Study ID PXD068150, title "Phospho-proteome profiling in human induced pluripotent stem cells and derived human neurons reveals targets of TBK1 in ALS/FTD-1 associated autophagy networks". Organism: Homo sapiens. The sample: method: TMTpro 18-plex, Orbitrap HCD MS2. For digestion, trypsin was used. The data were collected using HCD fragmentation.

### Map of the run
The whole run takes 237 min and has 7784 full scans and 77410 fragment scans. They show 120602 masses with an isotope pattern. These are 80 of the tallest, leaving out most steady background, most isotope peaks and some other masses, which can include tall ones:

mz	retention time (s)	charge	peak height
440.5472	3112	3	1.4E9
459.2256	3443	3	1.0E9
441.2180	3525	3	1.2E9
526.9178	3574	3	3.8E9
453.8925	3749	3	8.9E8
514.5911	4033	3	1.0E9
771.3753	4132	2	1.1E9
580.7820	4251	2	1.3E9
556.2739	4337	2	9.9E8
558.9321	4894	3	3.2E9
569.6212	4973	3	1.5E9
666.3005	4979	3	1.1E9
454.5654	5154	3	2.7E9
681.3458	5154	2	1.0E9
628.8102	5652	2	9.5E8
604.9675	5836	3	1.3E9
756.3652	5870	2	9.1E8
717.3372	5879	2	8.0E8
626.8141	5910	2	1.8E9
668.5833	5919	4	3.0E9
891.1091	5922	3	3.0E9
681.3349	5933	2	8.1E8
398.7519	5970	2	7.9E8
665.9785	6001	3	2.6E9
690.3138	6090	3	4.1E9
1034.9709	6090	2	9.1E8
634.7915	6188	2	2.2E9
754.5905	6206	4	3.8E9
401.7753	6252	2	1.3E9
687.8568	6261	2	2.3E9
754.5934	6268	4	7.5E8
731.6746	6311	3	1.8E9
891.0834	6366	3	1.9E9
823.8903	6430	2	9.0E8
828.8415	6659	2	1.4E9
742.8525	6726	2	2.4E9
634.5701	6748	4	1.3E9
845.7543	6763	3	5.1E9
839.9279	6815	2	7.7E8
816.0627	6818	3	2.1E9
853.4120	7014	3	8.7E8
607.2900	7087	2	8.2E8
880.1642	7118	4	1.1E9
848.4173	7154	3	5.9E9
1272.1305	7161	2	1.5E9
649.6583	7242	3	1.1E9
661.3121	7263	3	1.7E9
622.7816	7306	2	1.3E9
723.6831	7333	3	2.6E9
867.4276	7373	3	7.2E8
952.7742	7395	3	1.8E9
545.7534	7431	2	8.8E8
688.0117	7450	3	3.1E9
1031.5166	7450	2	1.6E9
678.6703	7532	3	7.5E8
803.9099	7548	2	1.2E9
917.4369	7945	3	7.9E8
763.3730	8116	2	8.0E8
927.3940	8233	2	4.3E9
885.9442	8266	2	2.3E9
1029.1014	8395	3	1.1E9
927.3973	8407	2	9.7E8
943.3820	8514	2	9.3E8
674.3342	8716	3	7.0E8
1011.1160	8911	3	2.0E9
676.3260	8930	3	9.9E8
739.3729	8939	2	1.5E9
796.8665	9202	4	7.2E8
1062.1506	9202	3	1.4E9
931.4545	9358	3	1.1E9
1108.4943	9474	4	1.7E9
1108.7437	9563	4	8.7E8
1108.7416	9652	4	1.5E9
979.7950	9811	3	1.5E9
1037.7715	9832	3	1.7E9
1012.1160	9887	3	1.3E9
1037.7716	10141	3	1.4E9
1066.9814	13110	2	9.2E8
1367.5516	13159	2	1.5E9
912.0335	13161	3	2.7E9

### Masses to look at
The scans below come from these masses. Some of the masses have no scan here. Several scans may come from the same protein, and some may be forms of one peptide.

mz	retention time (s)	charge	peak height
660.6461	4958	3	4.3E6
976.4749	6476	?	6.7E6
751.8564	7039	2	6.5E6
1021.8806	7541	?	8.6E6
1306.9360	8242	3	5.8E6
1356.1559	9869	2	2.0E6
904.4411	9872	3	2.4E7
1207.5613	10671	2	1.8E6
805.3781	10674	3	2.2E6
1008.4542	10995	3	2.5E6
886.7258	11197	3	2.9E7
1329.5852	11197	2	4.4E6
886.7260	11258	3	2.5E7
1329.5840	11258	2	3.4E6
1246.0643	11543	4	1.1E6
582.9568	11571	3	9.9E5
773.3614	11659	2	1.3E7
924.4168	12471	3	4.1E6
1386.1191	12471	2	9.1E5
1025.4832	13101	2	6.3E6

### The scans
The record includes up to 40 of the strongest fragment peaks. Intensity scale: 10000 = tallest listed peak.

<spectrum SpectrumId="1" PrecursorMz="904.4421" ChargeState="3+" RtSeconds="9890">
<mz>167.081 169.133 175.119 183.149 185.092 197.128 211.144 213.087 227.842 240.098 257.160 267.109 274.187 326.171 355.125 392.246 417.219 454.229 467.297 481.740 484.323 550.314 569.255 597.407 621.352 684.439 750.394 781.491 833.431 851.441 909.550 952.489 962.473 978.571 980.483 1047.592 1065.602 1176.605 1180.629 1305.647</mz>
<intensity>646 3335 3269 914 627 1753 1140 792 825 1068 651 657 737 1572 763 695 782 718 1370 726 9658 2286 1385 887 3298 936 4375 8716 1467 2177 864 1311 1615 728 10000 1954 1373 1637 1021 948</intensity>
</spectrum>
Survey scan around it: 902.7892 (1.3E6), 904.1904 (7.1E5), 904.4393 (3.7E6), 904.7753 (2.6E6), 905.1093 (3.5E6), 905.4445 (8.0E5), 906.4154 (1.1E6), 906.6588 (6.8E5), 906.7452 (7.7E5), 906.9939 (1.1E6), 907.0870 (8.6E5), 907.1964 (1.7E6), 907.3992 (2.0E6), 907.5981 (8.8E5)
Peaks accounted for: 175.12 y1 +R, 274.19 y2 +V, 484.32 y4 +PL, 597.41 y5 +L, 684.44 y6 +S, 781.49 y7 +P, 909.55 y8 +Q, 392.25 b1 +(tmtpro)-S, 550.31 b3 +GT, 621.35 b4 +A, 750.39 b5 +E, 851.44 b6 +T, 980.48 b7 +E, 1176.61 b9 +PV, 1305.65 b10 +E, 257.16 y2-17, 467.30 y4-17, 978.57 y9-98, 1065.60 y10-98, 1180.63 y11-98, 833.43 b6-18, 962.47 b7-18, 952.49 a7, 167.08 int(PS-18), 169.13 int(PV-28), 183.15 int(LP-28), 185.09 int(PS), 197.13 int(PV), 211.14 int(LP), 326.17 int(EPV), 454.23 int(PVEQ), 569.26 int(PVEQD)
Sequence: (tmtpro)-SGTAETEPVEQDSS(ph)QPSLPLVR, probable or (tmtpro)-SGTAETEPVEQDS(ph)SQPSLPLVR, outside chance
The site of the modification is ambiguous.
Source protein: TP53-binding protein 1 (TP53BP1, Q12888)

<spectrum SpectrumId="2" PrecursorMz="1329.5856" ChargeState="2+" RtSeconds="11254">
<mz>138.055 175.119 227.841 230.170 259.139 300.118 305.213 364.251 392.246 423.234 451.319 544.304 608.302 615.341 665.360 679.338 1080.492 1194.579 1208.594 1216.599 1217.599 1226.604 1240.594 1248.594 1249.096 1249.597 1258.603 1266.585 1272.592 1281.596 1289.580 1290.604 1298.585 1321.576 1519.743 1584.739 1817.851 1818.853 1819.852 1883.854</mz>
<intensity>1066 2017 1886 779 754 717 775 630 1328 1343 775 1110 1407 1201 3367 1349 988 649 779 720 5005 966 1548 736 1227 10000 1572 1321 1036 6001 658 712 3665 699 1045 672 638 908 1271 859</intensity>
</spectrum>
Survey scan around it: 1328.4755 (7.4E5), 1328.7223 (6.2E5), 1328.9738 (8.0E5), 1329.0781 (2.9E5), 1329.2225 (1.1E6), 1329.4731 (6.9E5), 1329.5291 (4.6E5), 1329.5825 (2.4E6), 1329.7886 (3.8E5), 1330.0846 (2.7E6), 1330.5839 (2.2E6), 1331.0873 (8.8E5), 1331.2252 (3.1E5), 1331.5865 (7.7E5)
Peaks accounted for: 175.12 y1 +R, 423.23 y3 +FT, 665.36 y5 +LE, 1080.49 y9, 392.25 b1 +(tmtpro)-S, 259.14 y2-17, 1817.85 y16-64, 608.30 b3-98, 679.34 b4-98, 364.25 a1, 300.12 int(PSD), 305.21 tag ion, 1818.85 y16-64 M+1, 1819.85 y16-64 M+2
Sequence: (tmtpro)-SM(ox)S(ph)APSDLEM(ox)IGNEDLEFTR, favoured or (tmtpro)-SM(ox)SAPS(ph)DLEM(ox)IGNEDLEFTR, outside chance
The site of the modification is ambiguous.
Source protein: Probable E3 ubiquitin-protein ligase HECTD4 (HECTD4, Q9Y4D8)

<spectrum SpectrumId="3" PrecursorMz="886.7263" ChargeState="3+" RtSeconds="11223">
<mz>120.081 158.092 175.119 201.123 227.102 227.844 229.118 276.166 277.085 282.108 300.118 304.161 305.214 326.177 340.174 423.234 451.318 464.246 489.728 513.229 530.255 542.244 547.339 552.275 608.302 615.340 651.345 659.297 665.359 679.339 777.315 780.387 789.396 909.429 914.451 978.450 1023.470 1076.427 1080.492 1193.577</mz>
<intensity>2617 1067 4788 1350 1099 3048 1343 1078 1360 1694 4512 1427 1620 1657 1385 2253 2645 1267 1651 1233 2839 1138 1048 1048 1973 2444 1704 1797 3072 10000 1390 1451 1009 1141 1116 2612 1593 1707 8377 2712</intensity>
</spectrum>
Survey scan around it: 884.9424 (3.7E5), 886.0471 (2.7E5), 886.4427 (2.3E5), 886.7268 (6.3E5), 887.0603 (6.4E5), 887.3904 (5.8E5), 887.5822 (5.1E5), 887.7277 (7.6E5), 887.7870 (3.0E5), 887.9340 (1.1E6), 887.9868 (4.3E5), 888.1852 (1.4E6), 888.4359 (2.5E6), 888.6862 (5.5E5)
Peaks accounted for: 175.12 y1 +R, 276.17 y2 +T, 423.23 y3 +F, 552.28 y4 +E, 665.36 y5 +L, 780.39 y6 +D, 909.43 y7 +E, 1023.47 y8 +N, 1080.49 y9 +G, 1193.58 y10 +I, 777.32 b4, 1076.43 b7 +PSD, 158.09 y1-17, 608.30 b3-98, 679.34 b4-98, 978.45 b7-98, 201.12 int(DL-28), 229.12 int(DL), 277.09 int(EM(ox)), 282.11 int(PSD-18), 300.12 int(PSD), 542.24 int(PSDLE), 120.08 immonium F, 305.21 tag ion
Sequence: (tmtpro)-SM(ox)S(ph)APSDLEM(ox)IGNEDLEFTR, uncertain or (tmtpro)-S(ph)M(ox)SAPSDLEM(ox)IGNEDLEFTR, outside chance
The site of the modification is ambiguous.
Source protein: Probable E3 ubiquitin-protein ligase HECTD4 (HECTD4, Q9Y4D8)

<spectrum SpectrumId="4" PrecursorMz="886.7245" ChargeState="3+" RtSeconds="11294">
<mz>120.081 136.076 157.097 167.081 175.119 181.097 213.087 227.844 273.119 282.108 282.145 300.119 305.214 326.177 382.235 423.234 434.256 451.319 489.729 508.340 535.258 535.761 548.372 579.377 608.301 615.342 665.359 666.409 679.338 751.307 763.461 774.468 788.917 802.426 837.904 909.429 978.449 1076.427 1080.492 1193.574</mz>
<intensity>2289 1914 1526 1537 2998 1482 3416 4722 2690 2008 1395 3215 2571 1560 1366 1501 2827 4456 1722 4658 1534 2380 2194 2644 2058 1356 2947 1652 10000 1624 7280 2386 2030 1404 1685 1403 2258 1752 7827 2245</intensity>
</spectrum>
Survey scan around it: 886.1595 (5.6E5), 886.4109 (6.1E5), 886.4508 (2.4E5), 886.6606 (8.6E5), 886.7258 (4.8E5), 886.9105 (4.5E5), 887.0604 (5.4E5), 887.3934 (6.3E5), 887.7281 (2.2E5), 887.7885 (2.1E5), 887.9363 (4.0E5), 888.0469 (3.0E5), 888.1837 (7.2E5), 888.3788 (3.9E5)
Peaks accounted for: 175.12 y1 +R, 423.23 y3 +FT, 665.36 y5 +LE, 909.43 y7 +ED, 1080.49 y9 +GN, 1193.57 y10 +I, 1076.43 b7, 608.30 b3-98, 679.34 b4-98, 978.45 b7-98, 282.11 int(PSD-18), 300.12 int(PSD), 120.08 immonium F, 305.21 tag ion
Sequence: (tmtpro)-SM(ox)S(ph)APSDLEM(ox)IGNEDLEFTR, favoured or (tmtpro)-S(ph)M(ox)SAPSDLEM(ox)IGNEDLEFTR, outside chance
The site of the modification is ambiguous.
Source protein: Probable E3 ubiquitin-protein ligase HECTD4 (HECTD4, Q9Y4D8)

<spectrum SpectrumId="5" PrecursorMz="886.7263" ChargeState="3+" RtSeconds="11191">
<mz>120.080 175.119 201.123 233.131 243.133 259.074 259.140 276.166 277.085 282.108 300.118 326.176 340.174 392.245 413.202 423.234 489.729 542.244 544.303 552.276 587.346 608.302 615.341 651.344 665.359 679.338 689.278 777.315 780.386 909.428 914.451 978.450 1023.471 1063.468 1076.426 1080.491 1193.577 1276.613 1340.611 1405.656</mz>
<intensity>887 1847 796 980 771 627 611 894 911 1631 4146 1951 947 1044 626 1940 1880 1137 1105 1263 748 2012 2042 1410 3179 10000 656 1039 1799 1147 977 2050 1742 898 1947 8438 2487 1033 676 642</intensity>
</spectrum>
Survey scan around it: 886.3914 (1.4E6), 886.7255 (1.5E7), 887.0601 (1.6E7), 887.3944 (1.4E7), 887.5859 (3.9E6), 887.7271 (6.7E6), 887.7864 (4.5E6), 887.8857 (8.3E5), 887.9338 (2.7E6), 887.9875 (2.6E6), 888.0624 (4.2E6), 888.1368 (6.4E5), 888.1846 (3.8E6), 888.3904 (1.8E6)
Peaks accounted for: 175.12 y1 +R, 276.17 y2 +T, 423.23 y3 +F, 552.28 y4 +E, 665.36 y5 +L, 780.39 y6 +D, 909.43 y7 +E, 1023.47 y8 +N, 1080.49 y9 +G, 1193.58 y10 +I, 1340.61 y11 +M(ox), 392.25 b1 +(tmtpro)-S, 777.32 b4 +M(ox)S(ph)A, 1076.43 b7 +PSD, 259.14 y2-17, 1063.47 y9-17, 1276.61 y11-64, 1405.66 y12-64, 608.30 b3-98, 679.34 b4-98, 978.45 b7-98, 243.13 int(LE), 259.07 int(EM(ox)-18), 277.09 int(EM(ox)), 282.11 int(PSD-18), 300.12 int(PSD), 413.20 int(PSDL), 542.24 int(PSDLE), 689.28 int(PSDLEM(ox)), 120.08 immonium F
Sequence: (tmtpro)-SM(ox)S(ph)APSDLEM(ox)IGNEDLEFTR, secure
Source protein: Probable E3 ubiquitin-protein ligase HECTD4 (HECTD4, Q9Y4D8)

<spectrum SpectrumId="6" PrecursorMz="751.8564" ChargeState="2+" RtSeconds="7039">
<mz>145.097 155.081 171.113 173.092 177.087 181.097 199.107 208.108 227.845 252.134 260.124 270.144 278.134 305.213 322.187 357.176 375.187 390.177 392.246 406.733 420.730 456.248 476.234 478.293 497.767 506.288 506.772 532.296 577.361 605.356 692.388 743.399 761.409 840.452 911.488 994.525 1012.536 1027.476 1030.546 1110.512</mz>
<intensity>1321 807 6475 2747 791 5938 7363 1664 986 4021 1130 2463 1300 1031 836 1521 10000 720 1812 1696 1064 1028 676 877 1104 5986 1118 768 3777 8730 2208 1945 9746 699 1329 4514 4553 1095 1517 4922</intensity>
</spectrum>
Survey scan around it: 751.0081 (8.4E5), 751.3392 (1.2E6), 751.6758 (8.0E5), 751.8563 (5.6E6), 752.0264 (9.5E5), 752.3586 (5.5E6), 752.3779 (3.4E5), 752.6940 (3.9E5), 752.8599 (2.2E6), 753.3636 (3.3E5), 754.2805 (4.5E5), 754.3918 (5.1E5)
Peaks accounted for: 177.09 y2 +AS, 278.13 y3 +T, 375.19 y4 +P, 476.23 y5 +T, 392.25 b1 +(tmtpro)-S, 506.29 b2 +N, 605.36 b3 +V, 692.39 b4 +S, 1027.48 b7 +S(ph)PA, 260.12 y3-18, 357.18 y4-18, 761.41 b5-98, 1030.55 b8-98, 1110.51 b8-18, 478.29 a2, 577.36 a3, 145.10 int(AT-28), 155.08 int(AT-18), 171.11 int(TP-28), 173.09 int(AT), 181.10 int(TP-18), 199.11 int(TP), 252.13 int(PAT-18), 270.14 int(PAT), 305.21 tag ion
Sequence: (tmtpro)-SNVSS(ph)PATPTAS, probable
Source protein: TP53-binding protein 1 (TP53BP1, Q12888)

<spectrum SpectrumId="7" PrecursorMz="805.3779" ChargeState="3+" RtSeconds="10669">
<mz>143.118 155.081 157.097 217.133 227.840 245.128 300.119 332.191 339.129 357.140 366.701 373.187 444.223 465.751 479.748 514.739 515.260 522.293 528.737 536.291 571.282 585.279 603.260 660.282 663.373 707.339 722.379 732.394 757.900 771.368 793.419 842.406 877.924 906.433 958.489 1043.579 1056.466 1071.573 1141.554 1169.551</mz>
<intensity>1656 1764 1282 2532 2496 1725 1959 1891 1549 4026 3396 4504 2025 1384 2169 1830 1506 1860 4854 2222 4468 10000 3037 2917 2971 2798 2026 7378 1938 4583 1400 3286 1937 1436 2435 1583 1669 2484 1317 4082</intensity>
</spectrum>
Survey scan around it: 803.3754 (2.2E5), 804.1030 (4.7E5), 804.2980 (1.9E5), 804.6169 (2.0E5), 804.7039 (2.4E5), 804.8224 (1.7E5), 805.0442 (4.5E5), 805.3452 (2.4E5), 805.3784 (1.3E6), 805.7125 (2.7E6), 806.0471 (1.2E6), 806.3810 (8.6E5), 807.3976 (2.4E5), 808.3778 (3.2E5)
Peaks accounted for: 603.26 y6, 660.28 y7 +G, 663.37 b3 +(tmtpro)-RSD, 332.19 b3^2, 1056.47 b6 +S(ph)PE, 528.74 b6^2, 1169.55 b7 +I, 585.28 b7^2, 707.34 b9^2 +PF, 771.37 b10^2 +Q, 842.41 b12^2 +AA, 877.92 b13^2 +A, 906.43 b14^2 +G, 732.39 b4-98, 366.70 b4-98^2, 958.49 b6-98, 479.75 b6-98^2, 1071.57 b7-98, 536.29 b7-98^2, 722.38 b10-98^2, 757.90 b11-98^2, 793.42 b12-98^2, 1141.55 a7, 155.08 int(GP), 217.13 int(PF-28), 245.13 int(PF), 300.12 int(PSD), 357.14 int(GPSD), 373.19 int(PFQ), 444.22 int(PFQA), 515.26 int(PFQAA)
Sequence: (tmtpro)-RSDS(ph)PEIPFQAAAGPSDGLD, secure
Source protein: TP53-binding protein 1 (TP53BP1, Q12888)

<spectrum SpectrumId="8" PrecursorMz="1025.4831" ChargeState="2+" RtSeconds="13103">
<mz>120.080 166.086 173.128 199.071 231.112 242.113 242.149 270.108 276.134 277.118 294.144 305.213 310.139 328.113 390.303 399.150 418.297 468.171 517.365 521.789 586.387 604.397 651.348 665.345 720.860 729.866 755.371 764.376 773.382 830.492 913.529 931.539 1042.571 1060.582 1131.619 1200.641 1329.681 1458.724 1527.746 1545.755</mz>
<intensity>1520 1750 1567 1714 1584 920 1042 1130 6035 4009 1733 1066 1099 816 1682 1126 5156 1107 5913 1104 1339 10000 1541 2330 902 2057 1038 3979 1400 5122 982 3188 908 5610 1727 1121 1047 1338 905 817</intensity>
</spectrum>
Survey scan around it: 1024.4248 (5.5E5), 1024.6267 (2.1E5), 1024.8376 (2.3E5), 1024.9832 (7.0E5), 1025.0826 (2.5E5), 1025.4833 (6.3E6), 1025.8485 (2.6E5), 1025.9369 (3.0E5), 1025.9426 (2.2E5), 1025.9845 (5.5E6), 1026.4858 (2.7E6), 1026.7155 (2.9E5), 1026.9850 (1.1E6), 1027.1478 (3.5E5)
Peaks accounted for: 166.09 y1 +F, 294.14 y2 +Q, 418.30 b1 +(tmtpro)-L, 517.37 b2 +V, 604.40 b3 +S, 830.49 b5 +PE, 931.54 b6 +T, 1060.58 b7 +E, 1131.62 b8 +A, 276.13 y2-18, 277.12 y2-17, 586.39 b3-18, 913.53 b6-18, 1042.57 b7-18, 1200.64 b9-98, 1329.68 b10-98, 1458.72 b11-98, 1545.76 b12-98, 390.30 a1, 242.15 int(LQ), 120.08 immonium F, 305.21 tag ion
Sequence: (tmtpro)-LVSPETEAS(ph)EESLQF, secure
Source protein: TP53-binding protein 1 (TP53BP1, Q12888)

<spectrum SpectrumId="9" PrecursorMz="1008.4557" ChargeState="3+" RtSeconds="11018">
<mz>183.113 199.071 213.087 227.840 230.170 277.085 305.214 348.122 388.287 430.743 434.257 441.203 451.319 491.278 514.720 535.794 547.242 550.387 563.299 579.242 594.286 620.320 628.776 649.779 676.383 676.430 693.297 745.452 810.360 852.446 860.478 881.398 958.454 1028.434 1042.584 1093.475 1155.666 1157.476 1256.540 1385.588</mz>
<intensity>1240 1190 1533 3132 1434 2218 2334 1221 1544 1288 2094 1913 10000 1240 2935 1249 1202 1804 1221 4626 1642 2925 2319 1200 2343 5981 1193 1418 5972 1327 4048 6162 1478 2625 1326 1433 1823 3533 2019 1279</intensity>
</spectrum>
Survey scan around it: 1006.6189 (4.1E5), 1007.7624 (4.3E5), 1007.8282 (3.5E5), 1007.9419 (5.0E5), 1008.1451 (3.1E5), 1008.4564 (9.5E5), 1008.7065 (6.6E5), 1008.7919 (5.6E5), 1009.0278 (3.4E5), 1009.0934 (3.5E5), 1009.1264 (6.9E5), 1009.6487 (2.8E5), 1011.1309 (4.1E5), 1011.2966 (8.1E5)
Peaks accounted for: 451.32 y1 +K(tmtpro), 676.43 y3 +PQ, 958.45 y5 +DS(ph), 434.26 b1 +(tmtpro)-E, 594.29 b2 +C(cam), 810.36 b4 +SE, 881.40 b5 +A, 1028.43 b6 +M(ox), 1157.48 b7 +E, 1256.54 b8 +V, 1385.59 b9 +E, 745.45 y4-98, 860.48 y5-98, 430.74 y5-98^2, 1093.48 b7-64, 277.09 int(M(ox)E), 348.12 int(EAM(ox)), 305.21 tag ion
Sequence: (tmtpro)-EC(cam)SEAM(ox)EVETSVIS(ph)IDS(ph)PQK(tmtpro), favoured or (tmtpro)-EC(cam)SEAM(ox)EVETS(ph)VISIDS(ph)PQK(tmtpro), outside chance or (tmtpro)-EC(cam)SEAM(ox)EVET(ph)SVISIDS(ph)PQK(tmtpro), outside chance
The site of the modification is ambiguous.
Source protein: TP53-binding protein 1 (TP53BP1, Q12888)

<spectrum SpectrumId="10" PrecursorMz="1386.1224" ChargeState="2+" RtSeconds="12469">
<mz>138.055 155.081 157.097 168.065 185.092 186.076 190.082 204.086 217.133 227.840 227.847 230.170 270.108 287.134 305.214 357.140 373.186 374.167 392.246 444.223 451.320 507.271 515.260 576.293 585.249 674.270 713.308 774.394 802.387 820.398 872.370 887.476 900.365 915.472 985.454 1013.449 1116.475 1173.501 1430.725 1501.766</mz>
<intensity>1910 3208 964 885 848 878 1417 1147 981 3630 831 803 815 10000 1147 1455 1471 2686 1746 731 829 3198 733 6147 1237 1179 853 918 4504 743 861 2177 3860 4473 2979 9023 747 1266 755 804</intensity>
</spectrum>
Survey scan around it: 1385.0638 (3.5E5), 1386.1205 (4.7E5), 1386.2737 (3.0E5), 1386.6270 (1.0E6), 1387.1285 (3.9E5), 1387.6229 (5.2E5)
Peaks accounted for: 190.08 y2 +GN, 287.13 y3 +P, 374.17 y4 +S, 1116.48 y12, 1173.50 y13 +G, 392.25 b1 +(tmtpro)-S, 507.27 b2 +D, 674.27 b3 +S(ph), 900.37 b5 +PE, 1013.45 b6 +I, 270.11 y3-17, 357.14 y4-17, 576.29 b3-98, 802.39 b5-98, 915.47 b6-98, 872.37 a5, 985.45 a6, 155.08 int(GP), 157.10 int(PS-28), 185.09 int(PS), 373.19 int(PFQ), 444.22 int(PFQA), 515.26 int(PFQAA), 585.25 int(PSDGLD), 305.21 tag ion
Sequence: (tmtpro)-SDS(ph)PEIPFQAAAGPSDGLDASSPGN, probable
Source protein: TP53-binding protein 1 (TP53BP1, Q12888)

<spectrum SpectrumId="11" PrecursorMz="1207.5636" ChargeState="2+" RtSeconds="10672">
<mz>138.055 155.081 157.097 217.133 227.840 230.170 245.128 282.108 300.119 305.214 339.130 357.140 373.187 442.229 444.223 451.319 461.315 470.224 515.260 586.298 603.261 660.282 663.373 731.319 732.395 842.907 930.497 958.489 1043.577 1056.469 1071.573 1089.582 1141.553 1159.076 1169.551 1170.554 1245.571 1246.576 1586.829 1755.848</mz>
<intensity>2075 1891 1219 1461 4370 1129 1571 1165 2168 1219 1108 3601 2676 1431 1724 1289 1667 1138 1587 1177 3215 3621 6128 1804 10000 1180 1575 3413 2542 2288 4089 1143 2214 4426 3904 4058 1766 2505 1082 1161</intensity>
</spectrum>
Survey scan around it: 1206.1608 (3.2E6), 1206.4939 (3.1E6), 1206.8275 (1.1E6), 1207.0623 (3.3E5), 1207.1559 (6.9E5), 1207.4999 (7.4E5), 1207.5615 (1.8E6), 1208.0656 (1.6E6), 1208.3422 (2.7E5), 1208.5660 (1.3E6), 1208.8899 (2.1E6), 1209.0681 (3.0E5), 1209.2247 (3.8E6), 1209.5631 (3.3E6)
Same neutral mass as scan 7, at another charge and at about the same time. Shared peaks include that scan's b3, b6, b7, y6 and y7.
Peaks accounted for: 603.26 y6, 660.28 y7 +G, 731.32 y8 +A, 1245.57 y13, 461.32 b1 +(tmtpro)-R, 663.37 b3 +SD, 1056.47 b6 +S(ph)PE, 1169.55 b7 +I, 732.40 b4-98, 958.49 b6-98, 1071.57 b7-98, 1141.55 a7, 155.08 int(GP), 217.13 int(PF-28), 245.13 int(PF), 282.11 int(PSD-18), 300.12 int(PSD), 357.14 int(GPSD), 373.19 int(PFQ), 444.22 int(PFQA), 470.22 int(PSDGL), 515.26 int(PFQAA), 586.30 int(PFQAAA), 305.21 tag ion, 1170.55 b7 M+1, 1246.58 y13 M+1
Sequence: (tmtpro)-RSDS(ph)PEIPFQAAAGPSDGLD, probable
Source protein: TP53-binding protein 1 (TP53BP1, Q12888)

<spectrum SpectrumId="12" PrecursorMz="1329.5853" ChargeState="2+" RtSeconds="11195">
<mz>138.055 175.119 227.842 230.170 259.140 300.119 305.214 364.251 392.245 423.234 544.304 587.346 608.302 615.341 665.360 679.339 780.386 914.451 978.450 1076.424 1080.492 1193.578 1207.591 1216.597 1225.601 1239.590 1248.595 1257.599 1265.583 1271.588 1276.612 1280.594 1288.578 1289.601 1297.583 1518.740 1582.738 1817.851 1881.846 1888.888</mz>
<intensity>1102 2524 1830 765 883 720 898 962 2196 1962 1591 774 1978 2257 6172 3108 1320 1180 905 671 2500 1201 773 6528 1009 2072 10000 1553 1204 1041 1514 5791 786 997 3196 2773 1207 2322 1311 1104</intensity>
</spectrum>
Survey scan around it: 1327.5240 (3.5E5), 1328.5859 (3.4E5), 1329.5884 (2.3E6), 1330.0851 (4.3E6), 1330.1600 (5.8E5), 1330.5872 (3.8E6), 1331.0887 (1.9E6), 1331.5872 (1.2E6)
The same neutral mass as scan 5, in a different charge state and at about the same time. Recurring here: that scan's b1, b7, y1, y3, y5, y6, y9 and y10.
Peaks accounted for: 175.12 y1 +R, 423.23 y3 +FT, 665.36 y5 +LE, 780.39 y6 +D, 1080.49 y9 +GNE, 1193.58 y10 +I, 1582.74 y13 +LEM(ox), 1881.85 y16 +PSD, 392.25 b1 +(tmtpro)-S, 1076.42 b7, 259.14 y2-17, 1276.61 y11-64, 1518.74 y13-64, 1817.85 y16-64, 1888.89 y17-64, 608.30 b3-98, 679.34 b4-98, 978.45 b7-98, 364.25 a1, 1280.59 precursor-98^2, 1297.58 precursor-64^2, 300.12 int(PSD), 305.21 tag ion
Sequence: (tmtpro)-SM(ox)S(ph)APSDLEM(ox)IGNEDLEFTR, secure
Source protein: Probable E3 ubiquitin-protein ligase HECTD4 (HECTD4, Q9Y4D8)

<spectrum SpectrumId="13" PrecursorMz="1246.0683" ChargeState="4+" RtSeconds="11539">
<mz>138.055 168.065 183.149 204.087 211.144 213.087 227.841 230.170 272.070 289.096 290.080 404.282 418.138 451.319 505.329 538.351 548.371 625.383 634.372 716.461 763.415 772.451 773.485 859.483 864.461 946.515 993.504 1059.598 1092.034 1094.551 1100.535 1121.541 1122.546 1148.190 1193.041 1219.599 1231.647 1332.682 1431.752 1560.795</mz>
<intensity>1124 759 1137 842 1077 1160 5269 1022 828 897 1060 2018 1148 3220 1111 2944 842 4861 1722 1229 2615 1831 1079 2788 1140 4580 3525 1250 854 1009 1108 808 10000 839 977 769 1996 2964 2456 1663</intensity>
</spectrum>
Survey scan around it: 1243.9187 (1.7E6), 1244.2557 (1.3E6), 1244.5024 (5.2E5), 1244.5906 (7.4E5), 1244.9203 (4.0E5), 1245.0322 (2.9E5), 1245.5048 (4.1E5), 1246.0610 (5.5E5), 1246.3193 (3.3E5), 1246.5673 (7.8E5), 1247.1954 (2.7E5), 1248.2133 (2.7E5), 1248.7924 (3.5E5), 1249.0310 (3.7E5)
Peaks accounted for: 451.32 y1 +K(tmtpro), 538.35 y2 +S, 625.38 y3 +S, 772.45 y4 +F, 859.48 y5 +S, 946.52 y6 +S, 1059.60 y7 +I, 1231.65 y9 +GD, 1193.04 y21^2, 404.28 b1 +(tmtpro)-V, 505.33 b2 +T, 634.37 b3 +E, 763.42 b4 +E, 864.46 b5 +T, 993.50 b6 +E, 1122.55 b7 +E, 1219.60 b8 +P, 1332.68 b9 +I, 1431.75 b10 +V, 1560.80 b11 +E, 1100.54 y20-18^2, 1094.55 a7, 183.15 int(PI-28), 211.14 int(PI), 272.07 int(EC(cam)-18), 289.10 int(C(cam)Q), 290.08 int(EC(cam)), 418.14 int(EC(cam)Q)
Sequence: (tmtpro)-VTEETEEPIVEC(cam)QEC(cam)ETEVS(ph)PSQTGGSSGDLGDISSFSSK(tmtpro) picked at isotope +1, outside chance or (tmtpro)-VTEETEEPIVEC(cam)QEC(cam)ETEVSPS(ph)QTGGSSGDLGDISSFSSK(tmtpro) picked at isotope +1, outside chance or (tmtpro)-VTEETEEPIVEC(cam)QEC(cam)ETEVSPSQTGGS(ph)SGDLGDISSFSSK(tmtpro) picked at isotope +1, outside chance or (tmtpro)-VTEETEEPIVEC(cam)QEC(cam)ETEVSPSQTGGSS(ph)GDLGDISSFSSK(tmtpro) picked at isotope +1, outside chance
The site of the modification is ambiguous.
Source protein: TP53-binding protein 1 (TP53BP1, Q12888)

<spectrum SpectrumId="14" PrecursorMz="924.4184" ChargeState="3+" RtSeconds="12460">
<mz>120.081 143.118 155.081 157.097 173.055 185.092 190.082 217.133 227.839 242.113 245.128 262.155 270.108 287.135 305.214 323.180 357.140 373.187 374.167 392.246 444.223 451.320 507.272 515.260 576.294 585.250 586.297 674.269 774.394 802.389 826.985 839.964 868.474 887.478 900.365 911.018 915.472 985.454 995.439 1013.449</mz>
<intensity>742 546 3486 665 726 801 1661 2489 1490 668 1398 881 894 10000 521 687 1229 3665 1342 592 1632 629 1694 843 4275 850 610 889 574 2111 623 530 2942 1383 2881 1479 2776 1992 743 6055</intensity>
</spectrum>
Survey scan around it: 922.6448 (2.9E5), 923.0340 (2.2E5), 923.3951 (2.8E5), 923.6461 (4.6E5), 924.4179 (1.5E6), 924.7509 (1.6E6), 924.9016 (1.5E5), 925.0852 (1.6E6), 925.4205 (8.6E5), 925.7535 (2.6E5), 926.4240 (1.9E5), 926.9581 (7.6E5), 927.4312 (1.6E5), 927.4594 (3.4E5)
Same neutral mass as scan 10, in a different charge state and at about the same time. Shared peaks include scan 10's b1, b2, b3, b5, b6, y2, y3 and y4.
Peaks accounted for: 190.08 y2 +GN, 287.14 y3 +P, 374.17 y4 +S, 392.25 b1 +(tmtpro)-S, 507.27 b2 +D, 674.27 b3 +S(ph), 900.37 b5 +PE, 1013.45 b6 +I, 173.06 y2-17, 270.11 y3-17, 357.14 y4-17, 576.29 b3-98, 802.39 b5-98, 915.47 b6-98, 995.44 b6-18, 985.45 a6, 155.08 int(GP), 157.10 int(PS-28), 185.09 int(PS), 217.13 int(PF-28), 242.11 int(GPS), 245.13 int(PF), 373.19 int(PFQ), 444.22 int(PFQA), 515.26 int(PFQAA), 585.25 int(PSDGLD), 586.30 int(PFQAAA), 120.08 immonium F, 305.21 tag ion
Sequence: (tmtpro)-SDS(ph)PEIPFQAAAGPSDGLDASSPGN, probable
Source protein: TP53-binding protein 1 (TP53BP1, Q12888)

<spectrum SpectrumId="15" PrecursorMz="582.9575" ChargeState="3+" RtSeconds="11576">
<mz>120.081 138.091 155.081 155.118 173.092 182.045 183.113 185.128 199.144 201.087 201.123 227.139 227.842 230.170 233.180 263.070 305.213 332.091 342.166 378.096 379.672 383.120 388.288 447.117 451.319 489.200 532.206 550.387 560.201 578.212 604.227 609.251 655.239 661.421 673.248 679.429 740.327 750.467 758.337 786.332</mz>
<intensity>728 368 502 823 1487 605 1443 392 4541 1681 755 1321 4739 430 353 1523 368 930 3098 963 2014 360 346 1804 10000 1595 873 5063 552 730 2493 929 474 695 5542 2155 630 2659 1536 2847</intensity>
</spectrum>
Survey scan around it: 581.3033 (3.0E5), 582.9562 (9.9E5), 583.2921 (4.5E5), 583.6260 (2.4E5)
Peaks accounted for: none
Sequence: no confident match

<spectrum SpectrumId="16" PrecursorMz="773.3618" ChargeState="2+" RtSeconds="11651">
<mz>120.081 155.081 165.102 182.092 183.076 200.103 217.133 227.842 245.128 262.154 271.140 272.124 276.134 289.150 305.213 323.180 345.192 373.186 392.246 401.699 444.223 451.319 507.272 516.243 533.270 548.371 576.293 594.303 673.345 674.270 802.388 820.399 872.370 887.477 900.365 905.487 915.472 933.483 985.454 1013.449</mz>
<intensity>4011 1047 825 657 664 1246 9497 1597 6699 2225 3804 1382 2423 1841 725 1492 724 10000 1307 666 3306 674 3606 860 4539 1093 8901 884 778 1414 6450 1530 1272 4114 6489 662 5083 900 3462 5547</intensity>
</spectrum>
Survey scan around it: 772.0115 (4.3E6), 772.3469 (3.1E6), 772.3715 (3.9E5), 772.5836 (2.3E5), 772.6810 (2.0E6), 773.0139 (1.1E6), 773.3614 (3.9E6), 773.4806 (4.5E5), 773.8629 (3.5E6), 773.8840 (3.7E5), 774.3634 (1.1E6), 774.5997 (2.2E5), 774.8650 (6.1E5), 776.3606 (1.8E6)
Compared with scan 10, the neutral mass is about 1225.52 Da lighter. The peaks in common include scan 10's b1, b2, b3, b5 and b6.
Peaks accounted for: 289.15 y3 +QAA, 533.27 y5 +PF, 392.25 b1 +(tmtpro)-S, 507.27 b2 +D, 674.27 b3 +S(ph), 900.37 b5 +PE, 1013.45 b6 +I, 271.14 y3-18, 272.12 y3-17, 516.24 y5-17, 576.29 b3-98, 673.35 b4-98, 802.39 b5-98, 915.47 b6-98, 872.37 a5, 985.45 a6, 200.10 int(QA), 217.13 int(PF-28), 245.13 int(PF), 276.13 int(FQ), 373.19 int(PFQ), 444.22 int(PFQA), 120.08 immonium F, 305.21 tag ion
Sequence: (tmtpro)-SDS(ph)PEIPFQAA, secure
Source protein: TP53-binding protein 1 (TP53BP1, Q12888)

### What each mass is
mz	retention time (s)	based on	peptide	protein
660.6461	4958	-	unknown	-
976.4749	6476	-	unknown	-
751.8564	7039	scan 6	(tmtpro)-SNVSS(ph)PATPTAS	TP53BP1
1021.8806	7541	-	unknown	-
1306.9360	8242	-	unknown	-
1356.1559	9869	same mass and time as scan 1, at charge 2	(tmtpro)-SGTAETEPVEQDSS(ph)QPSLPLVR (site uncertain)	TP53BP1
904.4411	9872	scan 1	(tmtpro)-SGTAETEPVEQDSS(ph)QPSLPLVR (site uncertain)	TP53BP1
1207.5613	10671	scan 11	(tmtpro)-RSDS(ph)PEIPFQAAAGPSDGLD	TP53BP1
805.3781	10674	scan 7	(tmtpro)-RSDS(ph)PEIPFQAAAGPSDGLD	TP53BP1
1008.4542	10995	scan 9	(tmtpro)-EC(cam)SEAM(ox)EVETSVIS(ph)IDS(ph)PQK(tmtpro) (site uncertain)	TP53BP1
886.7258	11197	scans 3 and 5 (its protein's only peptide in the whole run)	(tmtpro)-SM(ox)S(ph)APSDLEM(ox)IGNEDLEFTR	HECTD4 (rests on one peptide)
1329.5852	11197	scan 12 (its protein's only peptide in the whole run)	(tmtpro)-SM(ox)S(ph)APSDLEM(ox)IGNEDLEFTR	HECTD4 (rests on one peptide)
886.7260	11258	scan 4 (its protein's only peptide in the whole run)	(tmtpro)-SM(ox)S(ph)APSDLEM(ox)IGNEDLEFTR (site uncertain)	HECTD4 (rests on one peptide)
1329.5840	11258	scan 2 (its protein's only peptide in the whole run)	(tmtpro)-SM(ox)S(ph)APSDLEM(ox)IGNEDLEFTR (site uncertain)	HECTD4 (rests on one peptide)
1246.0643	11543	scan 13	(tmtpro)-VTEETEEPIVEC(cam)QEC(cam)ETEVS(ph)PSQTGGSSGDLGDISSFSSK(tmtpro) picked at isotope +1 (site uncertain)	TP53BP1
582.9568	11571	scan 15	unknown	-
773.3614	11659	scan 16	(tmtpro)-SDS(ph)PEIPFQAA	TP53BP1
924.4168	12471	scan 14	(tmtpro)-SDS(ph)PEIPFQAAAGPSDGLDASSPGN	TP53BP1
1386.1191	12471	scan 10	(tmtpro)-SDS(ph)PEIPFQAAAGPSDGLDASSPGN	TP53BP1
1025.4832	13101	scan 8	(tmtpro)-LVSPETEAS(ph)EESLQF	TP53BP1

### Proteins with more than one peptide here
- Scans 1, 6, 7, 8, 9, 10, 11, 13, 14 and 16: 8 peptides of TP53-binding protein 1 (TP53BP1, Q12888). These scans cover residues 711-730, 818-839, 991-1005, 1269-1308, 1459-1484 and 1631-1642 of its 1972 residues.